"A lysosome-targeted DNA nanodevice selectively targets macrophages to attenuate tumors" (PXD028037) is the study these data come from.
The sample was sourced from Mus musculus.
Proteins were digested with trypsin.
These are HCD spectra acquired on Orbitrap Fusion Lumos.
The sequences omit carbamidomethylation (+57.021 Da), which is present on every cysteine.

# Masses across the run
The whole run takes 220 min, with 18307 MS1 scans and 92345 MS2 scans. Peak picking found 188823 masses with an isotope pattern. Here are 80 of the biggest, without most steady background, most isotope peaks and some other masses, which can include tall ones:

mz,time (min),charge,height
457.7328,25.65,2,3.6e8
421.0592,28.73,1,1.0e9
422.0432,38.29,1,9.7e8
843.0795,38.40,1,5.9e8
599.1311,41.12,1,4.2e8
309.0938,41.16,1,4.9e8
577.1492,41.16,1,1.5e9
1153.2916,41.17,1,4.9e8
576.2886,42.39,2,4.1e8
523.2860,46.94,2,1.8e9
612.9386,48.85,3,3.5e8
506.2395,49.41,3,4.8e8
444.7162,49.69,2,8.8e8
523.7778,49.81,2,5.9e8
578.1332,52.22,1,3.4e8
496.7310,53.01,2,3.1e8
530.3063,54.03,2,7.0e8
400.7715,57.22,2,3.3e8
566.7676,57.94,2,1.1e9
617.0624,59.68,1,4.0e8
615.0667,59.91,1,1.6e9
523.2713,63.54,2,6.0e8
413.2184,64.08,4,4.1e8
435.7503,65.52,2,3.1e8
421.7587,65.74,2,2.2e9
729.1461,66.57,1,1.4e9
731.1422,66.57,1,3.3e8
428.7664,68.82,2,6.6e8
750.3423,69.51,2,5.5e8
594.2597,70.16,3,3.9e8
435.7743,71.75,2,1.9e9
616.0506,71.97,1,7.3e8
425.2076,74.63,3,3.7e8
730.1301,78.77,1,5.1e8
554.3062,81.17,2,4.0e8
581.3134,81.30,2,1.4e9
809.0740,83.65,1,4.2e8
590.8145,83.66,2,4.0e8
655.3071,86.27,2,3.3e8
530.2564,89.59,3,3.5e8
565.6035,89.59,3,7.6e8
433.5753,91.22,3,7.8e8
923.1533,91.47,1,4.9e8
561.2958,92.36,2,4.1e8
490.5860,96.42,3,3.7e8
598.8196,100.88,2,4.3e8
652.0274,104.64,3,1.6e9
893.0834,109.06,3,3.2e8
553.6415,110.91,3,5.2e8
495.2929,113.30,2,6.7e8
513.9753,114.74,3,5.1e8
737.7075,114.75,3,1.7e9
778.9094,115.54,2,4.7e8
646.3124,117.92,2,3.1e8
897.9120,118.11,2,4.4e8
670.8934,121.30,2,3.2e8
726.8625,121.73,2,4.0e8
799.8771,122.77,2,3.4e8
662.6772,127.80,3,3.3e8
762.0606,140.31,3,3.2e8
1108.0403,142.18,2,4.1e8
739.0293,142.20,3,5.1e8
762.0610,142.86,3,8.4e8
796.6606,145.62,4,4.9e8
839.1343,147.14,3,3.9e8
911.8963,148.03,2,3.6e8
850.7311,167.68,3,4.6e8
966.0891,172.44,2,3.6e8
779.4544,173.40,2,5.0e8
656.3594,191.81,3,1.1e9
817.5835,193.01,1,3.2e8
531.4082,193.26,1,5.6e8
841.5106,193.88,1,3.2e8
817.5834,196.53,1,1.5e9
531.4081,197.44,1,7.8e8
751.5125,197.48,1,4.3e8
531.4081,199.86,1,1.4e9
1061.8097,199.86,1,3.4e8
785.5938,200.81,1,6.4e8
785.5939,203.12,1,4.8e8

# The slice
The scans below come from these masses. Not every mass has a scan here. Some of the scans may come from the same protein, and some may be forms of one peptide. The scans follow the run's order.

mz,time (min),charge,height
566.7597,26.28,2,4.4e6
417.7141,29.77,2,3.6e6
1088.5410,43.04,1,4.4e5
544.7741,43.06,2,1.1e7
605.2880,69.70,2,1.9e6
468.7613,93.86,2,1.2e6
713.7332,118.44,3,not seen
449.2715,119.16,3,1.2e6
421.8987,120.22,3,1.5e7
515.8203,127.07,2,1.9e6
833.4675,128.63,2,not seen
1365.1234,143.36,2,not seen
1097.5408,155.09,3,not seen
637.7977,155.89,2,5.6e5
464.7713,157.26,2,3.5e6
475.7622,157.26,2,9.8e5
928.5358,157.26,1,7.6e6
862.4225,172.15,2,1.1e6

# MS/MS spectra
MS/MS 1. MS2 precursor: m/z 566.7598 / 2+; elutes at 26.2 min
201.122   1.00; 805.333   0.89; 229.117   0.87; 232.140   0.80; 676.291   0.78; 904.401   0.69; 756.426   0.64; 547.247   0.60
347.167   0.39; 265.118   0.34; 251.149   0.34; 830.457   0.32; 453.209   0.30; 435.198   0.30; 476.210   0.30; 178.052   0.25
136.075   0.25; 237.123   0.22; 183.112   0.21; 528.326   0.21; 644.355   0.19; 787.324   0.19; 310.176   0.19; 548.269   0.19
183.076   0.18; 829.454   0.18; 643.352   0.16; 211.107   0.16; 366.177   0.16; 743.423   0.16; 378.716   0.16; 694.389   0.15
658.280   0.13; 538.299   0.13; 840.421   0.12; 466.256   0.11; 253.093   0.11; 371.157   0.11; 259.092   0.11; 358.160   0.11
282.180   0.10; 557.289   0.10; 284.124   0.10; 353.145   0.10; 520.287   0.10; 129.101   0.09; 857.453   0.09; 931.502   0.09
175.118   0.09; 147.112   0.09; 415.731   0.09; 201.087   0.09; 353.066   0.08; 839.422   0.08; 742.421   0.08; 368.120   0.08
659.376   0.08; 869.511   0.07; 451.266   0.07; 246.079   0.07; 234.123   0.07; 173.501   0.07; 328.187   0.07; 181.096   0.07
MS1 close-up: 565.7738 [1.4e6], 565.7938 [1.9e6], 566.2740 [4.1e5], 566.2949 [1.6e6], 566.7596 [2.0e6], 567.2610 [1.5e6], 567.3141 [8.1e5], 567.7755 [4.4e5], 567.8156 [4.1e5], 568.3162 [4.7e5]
Candidates:
1) VEVYGCSYR | 90%
Fragment assignments:
201.122	a_2
805.333	y_6
229.117	b_2
904.401	y_7
136.075	imm. Y
787.324	y_6-H2O
310.176	b_3-H2O
548.269	b_5
211.107	b_2-H2O
284.124	y_4-H2O++
175.118	y_1
328.187	b_3

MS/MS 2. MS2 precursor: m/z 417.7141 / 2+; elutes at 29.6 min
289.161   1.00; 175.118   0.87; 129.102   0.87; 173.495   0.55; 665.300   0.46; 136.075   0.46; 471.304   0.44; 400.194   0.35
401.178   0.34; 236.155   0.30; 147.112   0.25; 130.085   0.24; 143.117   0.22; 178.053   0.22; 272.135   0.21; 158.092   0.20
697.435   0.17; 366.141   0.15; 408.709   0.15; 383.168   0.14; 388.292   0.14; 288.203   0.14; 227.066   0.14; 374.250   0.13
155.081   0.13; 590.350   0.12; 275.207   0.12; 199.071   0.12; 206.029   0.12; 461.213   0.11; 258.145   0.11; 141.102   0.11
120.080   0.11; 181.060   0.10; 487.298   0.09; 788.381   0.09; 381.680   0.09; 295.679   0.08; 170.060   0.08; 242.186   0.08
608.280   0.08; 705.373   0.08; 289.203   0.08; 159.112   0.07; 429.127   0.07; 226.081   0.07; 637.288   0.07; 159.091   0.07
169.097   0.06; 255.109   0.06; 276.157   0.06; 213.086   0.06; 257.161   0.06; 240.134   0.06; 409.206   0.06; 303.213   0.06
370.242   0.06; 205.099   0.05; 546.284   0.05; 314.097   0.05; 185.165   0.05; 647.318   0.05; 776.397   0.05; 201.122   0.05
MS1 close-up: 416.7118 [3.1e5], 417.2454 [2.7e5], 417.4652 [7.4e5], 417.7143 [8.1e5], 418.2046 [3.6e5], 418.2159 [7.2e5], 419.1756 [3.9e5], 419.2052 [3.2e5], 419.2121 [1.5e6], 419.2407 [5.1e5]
Candidates:
1) ESDDLKK | 80%
2) EDSDLKK | 10%
The order of two neighbouring residues is in doubt.
Fragment assignments for the leading candidate:
129.102	y_1-H2O
147.112	y_1
130.085	y_1-NH3
408.709	precursor-H2O++
388.292	y_3
275.207	y_2
199.071	b_2-H2O
705.373	y_6
429.127	b_4-H2O
409.206	precursor-NH3++
314.097	b_3-H2O

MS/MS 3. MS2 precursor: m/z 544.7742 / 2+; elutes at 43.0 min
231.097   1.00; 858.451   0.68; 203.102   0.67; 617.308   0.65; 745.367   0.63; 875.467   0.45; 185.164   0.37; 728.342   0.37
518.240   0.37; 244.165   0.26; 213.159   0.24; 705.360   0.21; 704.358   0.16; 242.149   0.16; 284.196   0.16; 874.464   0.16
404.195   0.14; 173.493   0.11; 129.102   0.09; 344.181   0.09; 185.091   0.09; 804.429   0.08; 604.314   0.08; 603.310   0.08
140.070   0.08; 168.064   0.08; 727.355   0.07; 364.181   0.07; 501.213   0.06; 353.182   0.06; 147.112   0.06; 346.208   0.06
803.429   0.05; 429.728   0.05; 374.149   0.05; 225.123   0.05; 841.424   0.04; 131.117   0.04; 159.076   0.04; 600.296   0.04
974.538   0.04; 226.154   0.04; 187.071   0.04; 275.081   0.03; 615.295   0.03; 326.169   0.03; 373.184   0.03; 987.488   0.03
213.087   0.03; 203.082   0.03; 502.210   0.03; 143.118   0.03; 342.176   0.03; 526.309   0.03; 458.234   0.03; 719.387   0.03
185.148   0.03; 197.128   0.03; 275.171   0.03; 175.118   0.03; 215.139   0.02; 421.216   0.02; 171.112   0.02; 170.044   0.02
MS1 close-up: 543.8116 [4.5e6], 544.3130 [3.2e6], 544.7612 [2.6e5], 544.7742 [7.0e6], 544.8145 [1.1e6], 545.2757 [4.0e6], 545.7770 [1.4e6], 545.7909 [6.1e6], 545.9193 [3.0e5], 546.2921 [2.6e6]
Candidates:
1) TEIQVNCPK | 99%
Fragment assignments:
231.097	b_2
858.451	y_7
203.102	a_2
617.308	y_5
745.367	y_6
728.342	y_6-NH3
518.240	y_4
244.165	y_2
242.149	int(IQ)
404.195	y_3
129.102	y_1-H2O
344.181	b_3
501.213	y_4-NH3
147.112	y_1
429.728	y_7++
374.149	int(VNC)
841.424	y_7-NH3
226.154	y_2-H2O
275.081	int(NC)
326.169	b_3-H2O
373.184	y_6++
987.488	y_8
213.087	b_2-H2O
502.210	int(QVNC)
342.176	int(QVN)
421.216	y_7-NH3++
Likely interfering peptide: IVAVTGAEAQK, charge 2, m/z 543.81; its peaks: b_2 213.159, y_2 275.171, b_3 284.196, y_3 346.208, y_6 603.310, y_7 704.358, y_8 803.429, y_9 874.464

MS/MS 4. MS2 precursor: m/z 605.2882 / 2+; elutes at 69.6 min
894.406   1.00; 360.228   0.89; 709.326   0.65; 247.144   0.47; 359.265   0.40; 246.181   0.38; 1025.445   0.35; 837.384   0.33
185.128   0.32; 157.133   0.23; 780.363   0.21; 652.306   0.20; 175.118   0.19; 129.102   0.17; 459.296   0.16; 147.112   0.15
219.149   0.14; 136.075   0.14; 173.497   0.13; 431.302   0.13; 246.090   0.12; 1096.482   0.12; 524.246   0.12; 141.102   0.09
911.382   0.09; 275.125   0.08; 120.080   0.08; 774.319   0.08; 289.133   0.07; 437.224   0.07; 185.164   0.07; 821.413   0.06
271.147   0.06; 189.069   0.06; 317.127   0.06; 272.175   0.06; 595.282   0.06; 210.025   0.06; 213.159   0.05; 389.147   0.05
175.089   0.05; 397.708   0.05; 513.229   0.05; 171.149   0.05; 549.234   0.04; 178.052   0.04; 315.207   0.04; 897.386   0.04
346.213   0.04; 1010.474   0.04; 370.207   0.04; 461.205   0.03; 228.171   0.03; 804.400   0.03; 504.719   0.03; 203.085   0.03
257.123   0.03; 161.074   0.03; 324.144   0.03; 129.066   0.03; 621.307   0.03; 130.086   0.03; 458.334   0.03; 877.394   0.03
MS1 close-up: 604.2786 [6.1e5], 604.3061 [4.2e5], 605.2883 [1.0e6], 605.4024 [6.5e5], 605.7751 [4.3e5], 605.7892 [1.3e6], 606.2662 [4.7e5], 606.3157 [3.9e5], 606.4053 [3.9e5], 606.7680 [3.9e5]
Candidates:
1) LAMGGAGGASFDR | 99%
Fragment assignments:
894.406	y_10
709.326	y_7
1025.445	y_11
837.384	y_9
185.128	b_2
157.133	a_2
780.363	y_8
652.306	y_6
175.118	y_1
246.090	int(MGG)
1096.482	y_12
524.246	y_4
120.080	imm. F
189.069	int(MG)
317.127	int(AMGG)
595.282	y_5
175.089	int(AM-CO)
513.229	y_11++
203.085	int(AM)
257.123	int(AGGA)
161.074	int(MG-CO)
129.066	int(GA)

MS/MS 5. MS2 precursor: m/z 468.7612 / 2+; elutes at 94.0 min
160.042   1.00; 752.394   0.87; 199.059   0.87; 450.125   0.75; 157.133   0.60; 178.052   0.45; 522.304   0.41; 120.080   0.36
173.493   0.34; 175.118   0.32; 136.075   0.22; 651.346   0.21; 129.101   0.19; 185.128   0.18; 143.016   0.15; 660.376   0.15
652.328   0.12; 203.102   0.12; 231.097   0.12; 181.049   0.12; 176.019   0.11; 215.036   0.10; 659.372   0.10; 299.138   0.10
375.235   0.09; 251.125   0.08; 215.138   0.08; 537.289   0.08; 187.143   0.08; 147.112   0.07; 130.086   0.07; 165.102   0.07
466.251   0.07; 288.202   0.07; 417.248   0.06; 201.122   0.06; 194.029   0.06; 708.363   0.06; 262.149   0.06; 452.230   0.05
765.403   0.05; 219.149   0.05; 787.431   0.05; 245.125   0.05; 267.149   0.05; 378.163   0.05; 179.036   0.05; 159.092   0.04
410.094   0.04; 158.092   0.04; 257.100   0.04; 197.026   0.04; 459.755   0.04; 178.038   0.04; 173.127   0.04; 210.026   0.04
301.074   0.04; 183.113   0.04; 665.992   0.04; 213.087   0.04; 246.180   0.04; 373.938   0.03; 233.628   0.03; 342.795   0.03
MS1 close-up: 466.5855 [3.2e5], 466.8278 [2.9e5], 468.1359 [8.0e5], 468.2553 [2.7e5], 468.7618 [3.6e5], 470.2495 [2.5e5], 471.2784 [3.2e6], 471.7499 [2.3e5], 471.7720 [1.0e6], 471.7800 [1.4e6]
Candidates:
1) AITEFLSR | 99%
Fragment assignments:
752.394	y_6
157.133	a_2
522.304	y_4
120.080	imm. F
175.118	y_1
651.346	y_5
185.128	b_2
375.235	y_3
262.149	y_2
245.125	y_2-NH3
378.163	int(TEF)
158.092	y_1-NH3
459.755	precursor-H2O++

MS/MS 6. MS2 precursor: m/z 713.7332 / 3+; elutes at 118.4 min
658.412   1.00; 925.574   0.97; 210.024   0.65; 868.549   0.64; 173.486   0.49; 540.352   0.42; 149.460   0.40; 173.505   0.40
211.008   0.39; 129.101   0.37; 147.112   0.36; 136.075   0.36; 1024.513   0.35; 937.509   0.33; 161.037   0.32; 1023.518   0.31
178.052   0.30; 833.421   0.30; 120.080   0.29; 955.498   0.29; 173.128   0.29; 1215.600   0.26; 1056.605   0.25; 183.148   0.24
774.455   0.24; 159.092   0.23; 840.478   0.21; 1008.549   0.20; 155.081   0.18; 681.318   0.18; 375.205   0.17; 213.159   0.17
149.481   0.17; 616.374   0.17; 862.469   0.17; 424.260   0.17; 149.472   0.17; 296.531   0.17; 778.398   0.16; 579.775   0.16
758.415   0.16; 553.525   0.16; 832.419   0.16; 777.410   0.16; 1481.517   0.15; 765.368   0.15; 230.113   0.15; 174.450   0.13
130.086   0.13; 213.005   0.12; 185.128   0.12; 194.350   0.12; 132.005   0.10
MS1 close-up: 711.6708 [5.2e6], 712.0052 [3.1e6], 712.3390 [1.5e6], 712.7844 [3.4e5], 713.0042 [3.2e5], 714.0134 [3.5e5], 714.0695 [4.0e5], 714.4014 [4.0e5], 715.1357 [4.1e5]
Candidates:
1) KNVVVTQADQMGPLPSTLIK | 90%
Fragment assignments:
658.412	y_6
925.574	y_9
868.549	y_8
540.352	b_5
129.101	y_1-H2O
147.112	y_1
937.509	b_9-H2O
833.421	b_16++
1056.605	y_10
840.478	b_8
424.260	b_4-NH3
130.086	y_1-NH3

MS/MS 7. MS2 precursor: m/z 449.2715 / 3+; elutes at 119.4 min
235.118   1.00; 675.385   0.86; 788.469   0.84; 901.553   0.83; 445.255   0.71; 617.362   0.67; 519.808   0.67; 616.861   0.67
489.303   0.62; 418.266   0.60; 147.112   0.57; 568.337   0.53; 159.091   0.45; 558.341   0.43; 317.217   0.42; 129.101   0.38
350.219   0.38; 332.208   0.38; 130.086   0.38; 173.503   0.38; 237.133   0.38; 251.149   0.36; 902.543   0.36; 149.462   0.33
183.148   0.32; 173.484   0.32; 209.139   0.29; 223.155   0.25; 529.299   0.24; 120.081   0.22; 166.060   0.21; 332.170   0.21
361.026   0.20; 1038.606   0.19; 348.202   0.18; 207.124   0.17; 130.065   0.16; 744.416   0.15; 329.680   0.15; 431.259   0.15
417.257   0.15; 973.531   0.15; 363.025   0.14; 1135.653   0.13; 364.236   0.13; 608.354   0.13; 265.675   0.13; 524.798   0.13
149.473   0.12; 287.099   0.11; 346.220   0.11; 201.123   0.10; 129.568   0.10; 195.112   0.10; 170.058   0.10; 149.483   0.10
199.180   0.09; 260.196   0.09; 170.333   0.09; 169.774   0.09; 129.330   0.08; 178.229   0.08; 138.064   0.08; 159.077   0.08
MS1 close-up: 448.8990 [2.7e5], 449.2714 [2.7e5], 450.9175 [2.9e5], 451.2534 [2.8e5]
Candidates:
1) IPPHLLWATGLK | 99%
Fragment assignments:
235.118	int(PH)
675.385	y_6
788.469	y_7
901.553	y_8
445.255	b_4
617.362	y_11++ M+1
519.808	y_9++
616.861	y_11++
489.303	y_5
418.266	y_4
147.112	y_1
568.337	y_10++
159.091	imm. W
558.341	b_5
317.217	y_3
129.101	y_1-H2O
130.086	y_1-NH3
251.149	int(HL)
183.148	a_2
223.155	int(HL-CO)
332.170	int(PPH)
1038.606	y_9
348.202	int(PHL)
207.124	int(PH-CO)
744.416	int(PPHLLW)
329.680	y_6-NH3++
1135.653	y_10
364.236	int(HLL)
608.354	y_11-NH3++
201.123	y_4-NH3++
195.112	int(PP)
260.196	y_2
159.077	int(TG)

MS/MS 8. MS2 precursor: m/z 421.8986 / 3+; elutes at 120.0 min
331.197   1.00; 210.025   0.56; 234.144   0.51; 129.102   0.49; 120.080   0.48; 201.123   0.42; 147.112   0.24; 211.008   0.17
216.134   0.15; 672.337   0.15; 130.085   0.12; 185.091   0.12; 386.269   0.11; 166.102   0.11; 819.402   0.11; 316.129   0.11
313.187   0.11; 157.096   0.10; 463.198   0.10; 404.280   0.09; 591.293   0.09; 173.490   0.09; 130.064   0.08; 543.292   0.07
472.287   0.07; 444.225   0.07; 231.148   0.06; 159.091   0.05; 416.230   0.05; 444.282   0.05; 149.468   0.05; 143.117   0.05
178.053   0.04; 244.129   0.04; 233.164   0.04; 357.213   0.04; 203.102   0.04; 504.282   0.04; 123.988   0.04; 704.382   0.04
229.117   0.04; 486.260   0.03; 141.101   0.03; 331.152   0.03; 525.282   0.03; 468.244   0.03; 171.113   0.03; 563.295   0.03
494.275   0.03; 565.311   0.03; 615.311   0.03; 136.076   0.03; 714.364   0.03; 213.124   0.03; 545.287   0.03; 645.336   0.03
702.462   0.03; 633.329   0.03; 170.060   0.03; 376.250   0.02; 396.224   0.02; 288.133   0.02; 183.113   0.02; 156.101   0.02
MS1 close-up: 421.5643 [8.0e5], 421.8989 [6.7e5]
Candidates: no peptide assigned
Several fragments fit a peptide of similar m/z: DIKWEFIPSK, charge 3, m/z 421.56; its peaks: y_1 147.112, b_2 229.117, y_2 234.144, y_3 331.197, b_3 357.213, y_4 444.282, b_4 543.292, b_5 672.337, b_6 819.402

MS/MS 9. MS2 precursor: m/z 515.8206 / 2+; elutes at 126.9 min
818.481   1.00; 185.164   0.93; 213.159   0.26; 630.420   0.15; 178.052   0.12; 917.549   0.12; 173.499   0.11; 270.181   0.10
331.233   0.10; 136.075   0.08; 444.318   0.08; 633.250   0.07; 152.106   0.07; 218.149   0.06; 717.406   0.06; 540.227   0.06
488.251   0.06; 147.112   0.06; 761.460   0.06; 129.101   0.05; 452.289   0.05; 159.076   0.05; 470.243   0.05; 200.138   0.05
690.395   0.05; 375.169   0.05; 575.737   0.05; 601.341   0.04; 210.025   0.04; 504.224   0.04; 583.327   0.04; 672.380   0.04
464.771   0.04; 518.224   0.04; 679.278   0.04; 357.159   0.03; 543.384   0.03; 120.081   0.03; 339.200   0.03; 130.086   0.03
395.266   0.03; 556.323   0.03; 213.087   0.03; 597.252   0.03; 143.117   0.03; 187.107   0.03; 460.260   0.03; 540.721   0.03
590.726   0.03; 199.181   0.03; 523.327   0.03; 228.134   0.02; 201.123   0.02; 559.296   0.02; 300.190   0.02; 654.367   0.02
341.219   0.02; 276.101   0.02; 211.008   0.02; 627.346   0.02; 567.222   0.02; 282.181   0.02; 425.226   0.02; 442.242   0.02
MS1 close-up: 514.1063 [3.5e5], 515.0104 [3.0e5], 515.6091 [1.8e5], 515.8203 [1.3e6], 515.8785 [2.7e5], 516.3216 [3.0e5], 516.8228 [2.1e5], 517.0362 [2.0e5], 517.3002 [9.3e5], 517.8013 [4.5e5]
Candidates:
1) LVGMSVLLAK | 99%
Fragment assignments:
818.481	y_8
185.164	a_2
213.159	b_2
630.420	y_6
917.549	y_9
270.181	b_3
331.233	y_3
444.318	y_4
218.149	y_2
488.251	b_5
147.112	y_1
761.460	y_7
129.101	y_1-H2O
470.243	b_5-H2O
200.138	y_2-H2O
375.169	int(VGMS)
543.384	y_5
130.086	y_1-NH3
187.107	int(SV)
460.260	a_5
201.123	y_2-NH3
300.190	int(SVL)
276.101	int(GMS)
282.181	int(SVL-H2O)

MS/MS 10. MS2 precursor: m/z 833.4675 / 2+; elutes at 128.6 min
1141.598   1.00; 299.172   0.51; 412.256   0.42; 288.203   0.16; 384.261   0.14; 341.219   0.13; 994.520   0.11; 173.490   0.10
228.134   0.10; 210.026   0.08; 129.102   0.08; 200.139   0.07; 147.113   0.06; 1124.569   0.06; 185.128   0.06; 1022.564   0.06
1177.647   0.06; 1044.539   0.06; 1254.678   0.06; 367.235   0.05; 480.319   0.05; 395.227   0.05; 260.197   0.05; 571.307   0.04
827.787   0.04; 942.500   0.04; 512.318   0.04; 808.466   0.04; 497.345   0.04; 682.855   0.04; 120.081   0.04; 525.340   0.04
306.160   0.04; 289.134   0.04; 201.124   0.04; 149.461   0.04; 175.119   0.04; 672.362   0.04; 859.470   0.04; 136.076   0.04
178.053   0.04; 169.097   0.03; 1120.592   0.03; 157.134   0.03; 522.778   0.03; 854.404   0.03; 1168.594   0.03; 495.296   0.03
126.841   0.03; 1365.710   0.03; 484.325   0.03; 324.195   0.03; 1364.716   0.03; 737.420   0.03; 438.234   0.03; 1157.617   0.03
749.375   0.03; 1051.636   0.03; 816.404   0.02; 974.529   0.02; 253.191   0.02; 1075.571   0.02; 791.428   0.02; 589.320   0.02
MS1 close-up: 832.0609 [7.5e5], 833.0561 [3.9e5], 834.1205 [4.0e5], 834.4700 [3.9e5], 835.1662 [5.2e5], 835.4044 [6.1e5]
Candidates:
1) AINLLPANTQINDIR | 99%
Fragment assignments:
1141.598	y_10
299.172	b_3
412.256	b_4
288.203	y_2
384.261	a_4
341.219	int(INL)
228.134	int(IN)
200.139	int(IN-CO)
1124.569	y_10-NH3
185.128	b_2
1044.539	y_9
1254.678	y_11
395.227	b_4-NH3
571.307	y_10++
497.345	a_5
525.340	b_5
175.119	y_1
859.470	y_7
169.097	int(PA)
157.134	a_2
522.778	y_9++

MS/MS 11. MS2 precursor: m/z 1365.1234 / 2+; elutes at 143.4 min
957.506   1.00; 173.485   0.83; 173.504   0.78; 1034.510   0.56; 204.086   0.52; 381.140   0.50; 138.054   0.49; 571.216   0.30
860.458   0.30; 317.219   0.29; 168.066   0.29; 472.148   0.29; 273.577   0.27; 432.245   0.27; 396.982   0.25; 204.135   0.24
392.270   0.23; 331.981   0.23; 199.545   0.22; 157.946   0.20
Candidates:
1) [+42.0106]-AECCVPVCPRPMCIPPPYADLGK | 90%
Fragment assignments:
957.506	y_9
1034.510	y_18++
860.458	y_8
317.219	y_3
432.245	y_4
204.135	y_2

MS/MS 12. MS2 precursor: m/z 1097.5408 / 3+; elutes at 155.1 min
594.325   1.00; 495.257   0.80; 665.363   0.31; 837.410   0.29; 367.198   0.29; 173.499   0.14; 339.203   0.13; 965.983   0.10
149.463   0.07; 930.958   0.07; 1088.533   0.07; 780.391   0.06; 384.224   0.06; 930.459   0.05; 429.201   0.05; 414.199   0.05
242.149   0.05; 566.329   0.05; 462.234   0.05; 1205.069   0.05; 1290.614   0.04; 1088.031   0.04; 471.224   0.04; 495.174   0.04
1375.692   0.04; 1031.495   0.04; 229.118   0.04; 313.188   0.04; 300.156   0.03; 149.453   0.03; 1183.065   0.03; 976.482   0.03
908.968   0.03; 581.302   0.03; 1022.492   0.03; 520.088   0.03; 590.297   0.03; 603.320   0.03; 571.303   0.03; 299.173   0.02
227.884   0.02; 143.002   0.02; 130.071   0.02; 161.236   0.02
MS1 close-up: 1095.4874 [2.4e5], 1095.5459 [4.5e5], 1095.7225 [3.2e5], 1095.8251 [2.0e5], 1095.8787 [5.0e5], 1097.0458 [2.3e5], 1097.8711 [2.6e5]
Candidates: none found

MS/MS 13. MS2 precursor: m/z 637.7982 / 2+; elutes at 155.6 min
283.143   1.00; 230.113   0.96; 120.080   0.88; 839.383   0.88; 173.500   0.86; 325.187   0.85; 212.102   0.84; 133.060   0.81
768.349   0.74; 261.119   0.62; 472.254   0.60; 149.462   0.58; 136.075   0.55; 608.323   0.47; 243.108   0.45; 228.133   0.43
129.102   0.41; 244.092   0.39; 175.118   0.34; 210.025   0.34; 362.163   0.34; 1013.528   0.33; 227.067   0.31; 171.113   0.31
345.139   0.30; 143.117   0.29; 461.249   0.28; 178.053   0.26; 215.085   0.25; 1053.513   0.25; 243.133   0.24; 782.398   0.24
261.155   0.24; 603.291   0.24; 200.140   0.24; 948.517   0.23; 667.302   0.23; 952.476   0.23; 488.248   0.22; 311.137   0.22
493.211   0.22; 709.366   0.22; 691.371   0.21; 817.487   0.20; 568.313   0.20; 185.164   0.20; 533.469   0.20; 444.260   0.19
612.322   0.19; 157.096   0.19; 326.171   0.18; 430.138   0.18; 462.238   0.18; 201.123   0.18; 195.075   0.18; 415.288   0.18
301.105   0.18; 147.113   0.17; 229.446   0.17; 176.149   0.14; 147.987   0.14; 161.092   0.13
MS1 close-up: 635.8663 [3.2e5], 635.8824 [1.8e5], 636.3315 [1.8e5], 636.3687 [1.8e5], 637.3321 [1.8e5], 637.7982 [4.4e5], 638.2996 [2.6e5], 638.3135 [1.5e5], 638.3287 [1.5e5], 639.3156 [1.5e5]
Candidates:
1) FYPNLFMTQN | 99%
Fragment assignments:
283.143	a_2
120.080	imm. F
325.187	int(PNL)
133.060	y_1
261.119	y_2
472.254	int(PNLF)
136.075	imm. Y
243.108	y_2-H2O
244.092	y_2-NH3
362.163	y_3
345.139	y_3-NH3
782.398	b_6
603.291	int(PNLFM)
488.248	int(YPNL)
311.137	b_2
493.211	y_4

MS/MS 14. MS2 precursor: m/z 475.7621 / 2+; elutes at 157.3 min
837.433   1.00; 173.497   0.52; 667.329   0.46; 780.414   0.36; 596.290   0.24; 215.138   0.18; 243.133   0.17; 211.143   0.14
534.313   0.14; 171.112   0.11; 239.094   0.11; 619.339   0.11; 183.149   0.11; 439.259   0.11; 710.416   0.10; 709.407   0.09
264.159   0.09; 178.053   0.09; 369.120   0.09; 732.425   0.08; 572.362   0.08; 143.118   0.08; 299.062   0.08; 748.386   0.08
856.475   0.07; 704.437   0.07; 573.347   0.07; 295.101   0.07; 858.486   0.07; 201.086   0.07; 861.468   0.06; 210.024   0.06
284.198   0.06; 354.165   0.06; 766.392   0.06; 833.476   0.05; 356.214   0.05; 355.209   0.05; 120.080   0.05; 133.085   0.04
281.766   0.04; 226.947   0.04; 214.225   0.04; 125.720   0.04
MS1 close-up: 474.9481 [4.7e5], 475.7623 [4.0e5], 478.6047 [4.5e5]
Candidates:
1) LGLALELEA with a sodium ion in place of a proton (+21.982 Da); the site is not settled | 90%
Fragment assignments:
837.433	y_8
667.329	y_6
780.414	y_7
596.290	y_5
215.138	int(LE-CO)
243.133	int(LE)
171.112	b_2
619.339	b_6
732.425	b_7
143.118	a_2
201.086	y_2-H2O
861.468	b_8
284.198	b_3
833.476	a_8

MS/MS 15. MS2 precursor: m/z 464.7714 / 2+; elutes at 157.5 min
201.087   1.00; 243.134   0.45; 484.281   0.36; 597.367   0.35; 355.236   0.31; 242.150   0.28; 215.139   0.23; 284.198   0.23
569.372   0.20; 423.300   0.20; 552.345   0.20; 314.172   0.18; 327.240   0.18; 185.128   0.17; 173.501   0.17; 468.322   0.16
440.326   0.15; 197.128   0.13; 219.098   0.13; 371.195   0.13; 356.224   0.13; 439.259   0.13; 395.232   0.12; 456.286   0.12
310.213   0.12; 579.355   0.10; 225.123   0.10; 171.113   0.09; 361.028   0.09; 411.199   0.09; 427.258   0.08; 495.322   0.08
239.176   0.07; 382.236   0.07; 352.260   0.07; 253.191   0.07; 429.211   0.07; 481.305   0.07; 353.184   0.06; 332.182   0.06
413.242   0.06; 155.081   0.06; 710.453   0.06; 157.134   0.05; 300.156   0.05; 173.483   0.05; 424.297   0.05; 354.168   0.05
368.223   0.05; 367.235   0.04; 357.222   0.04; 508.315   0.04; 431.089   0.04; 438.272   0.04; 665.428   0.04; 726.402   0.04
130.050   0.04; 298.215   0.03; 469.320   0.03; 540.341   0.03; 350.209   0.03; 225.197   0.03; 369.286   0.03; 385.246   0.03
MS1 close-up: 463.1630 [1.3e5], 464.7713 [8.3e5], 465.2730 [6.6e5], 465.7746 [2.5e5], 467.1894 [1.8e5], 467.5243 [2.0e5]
Compared with scan 14, the neutral mass is about 21.98 Da lighter. Recurring here: that scan's b_2 and b_3. Moved by the same mass: scan 14's b_6 to 597.367, b_7 to 710.453.
Candidates:
1) LGLALELEA | 99%
Fragment assignments:
201.087	y_2-H2O
597.367	b_6
355.236	b_4
242.150	int(GLA)
284.198	b_3
569.372	a_6
314.172	y_3-H2O
327.240	a_4
468.322	b_5
440.326	a_5
219.098	y_2
579.355	b_6-H2O
171.113	b_2
427.258	int(LALE)
332.182	y_3
710.453	b_7
298.215	int(LAL)

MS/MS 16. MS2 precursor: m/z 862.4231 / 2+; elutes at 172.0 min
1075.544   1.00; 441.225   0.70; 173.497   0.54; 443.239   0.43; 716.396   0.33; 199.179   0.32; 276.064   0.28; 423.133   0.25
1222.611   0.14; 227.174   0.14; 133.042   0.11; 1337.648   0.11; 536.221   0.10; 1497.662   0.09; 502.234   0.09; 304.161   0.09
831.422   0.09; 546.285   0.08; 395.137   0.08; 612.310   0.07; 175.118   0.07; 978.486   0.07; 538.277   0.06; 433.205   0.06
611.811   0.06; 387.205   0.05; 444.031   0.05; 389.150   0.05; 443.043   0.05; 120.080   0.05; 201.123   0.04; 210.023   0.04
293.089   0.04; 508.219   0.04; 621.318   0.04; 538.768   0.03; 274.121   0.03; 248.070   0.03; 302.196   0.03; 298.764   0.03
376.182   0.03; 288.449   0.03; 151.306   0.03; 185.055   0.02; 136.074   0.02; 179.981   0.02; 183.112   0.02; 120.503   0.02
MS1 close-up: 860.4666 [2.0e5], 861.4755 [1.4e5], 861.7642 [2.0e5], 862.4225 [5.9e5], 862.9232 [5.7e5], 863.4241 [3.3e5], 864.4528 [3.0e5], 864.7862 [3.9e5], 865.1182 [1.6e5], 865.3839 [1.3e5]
Candidates:
1) LICDFPFDGLLEER | 99%
Fragment assignments:
1075.544	y_9
716.396	y_6
199.179	a_2
276.064	int(CD)
423.133	int(CDF)
1222.611	y_10
227.174	b_2
133.042	imm. C(cam)
1337.648	y_11
536.221	int(ICDF)
1497.662	y_12
502.234	b_4
304.161	y_2
831.422	y_7
546.285	y_4
612.310	y_10++ M+1
175.118	y_1
978.486	y_8
538.277	y_9++
433.205	y_3
611.811	y_10++
387.205	b_3
389.150	int(ICD)
120.080	imm. F
274.121	int(IC)
248.070	int(CD-CO)

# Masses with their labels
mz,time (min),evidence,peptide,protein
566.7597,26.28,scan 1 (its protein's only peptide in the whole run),VEVYGCSYR,Cntnap5c (rests on one peptide)
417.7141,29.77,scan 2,ESDDLKK (uncertain),"Efcab3, if the peptide is right"
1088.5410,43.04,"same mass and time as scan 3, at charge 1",TEIQVNCPK,Sypl1
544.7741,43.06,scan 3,TEIQVNCPK,Sypl1
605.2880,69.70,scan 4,LAMGGAGGASFDR,Hnrnpm
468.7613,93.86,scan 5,AITEFLSR,Apobec1
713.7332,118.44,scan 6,KNVVVTQADQMGPLPSTLIK,Txndc15
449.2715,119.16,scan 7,IPPHLLWATGLK,Apobec1
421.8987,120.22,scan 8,no label,-
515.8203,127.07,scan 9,LVGMSVLLAK,Vps36
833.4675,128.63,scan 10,AINLLPANTQINDIR,Vps39
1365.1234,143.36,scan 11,[+42.0106]-AECCVPVCPRPMCIPPPYADLGK,Vdac2
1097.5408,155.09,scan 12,no label,-
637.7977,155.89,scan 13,FYPNLFMTQN,Vps36
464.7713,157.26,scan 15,LGLALELEA,Vdac2
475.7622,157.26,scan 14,LGLALELEA with a sodium ion in place of a proton (+21.982 Da) (unlocalised),Vdac2
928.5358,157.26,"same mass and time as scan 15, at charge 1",LGLALELEA,Vdac2
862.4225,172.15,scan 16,LICDFPFDGLLEER,Vps39

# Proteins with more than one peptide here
- Scans 5 and 7: 2 peptides of C->U-editing enzyme APOBEC-1 (Apobec1, P51908). These scans cover residues 99-106 and 218-229 of its 229 residues.
- Scans 9 and 13: 2 peptides of Vacuolar protein-sorting-associated protein 36 (Vps36, Q91XD6). These scans cover residues 345-354 and 377-386 of its 386 residues.
- Scans 10 and 16: 2 peptides of Vam6/Vps39-like protein (Vps39, Q8R5L3). These scans cover residues 679-692 and 787-801 of its 886 residues.
- Scans 11, 14 and 15: 2 peptides of Non-selective voltage-gated ion channel VDAC2 (Vdac2, Q60930). These scans cover residues 2-24 and 287-295 of its 295 residues.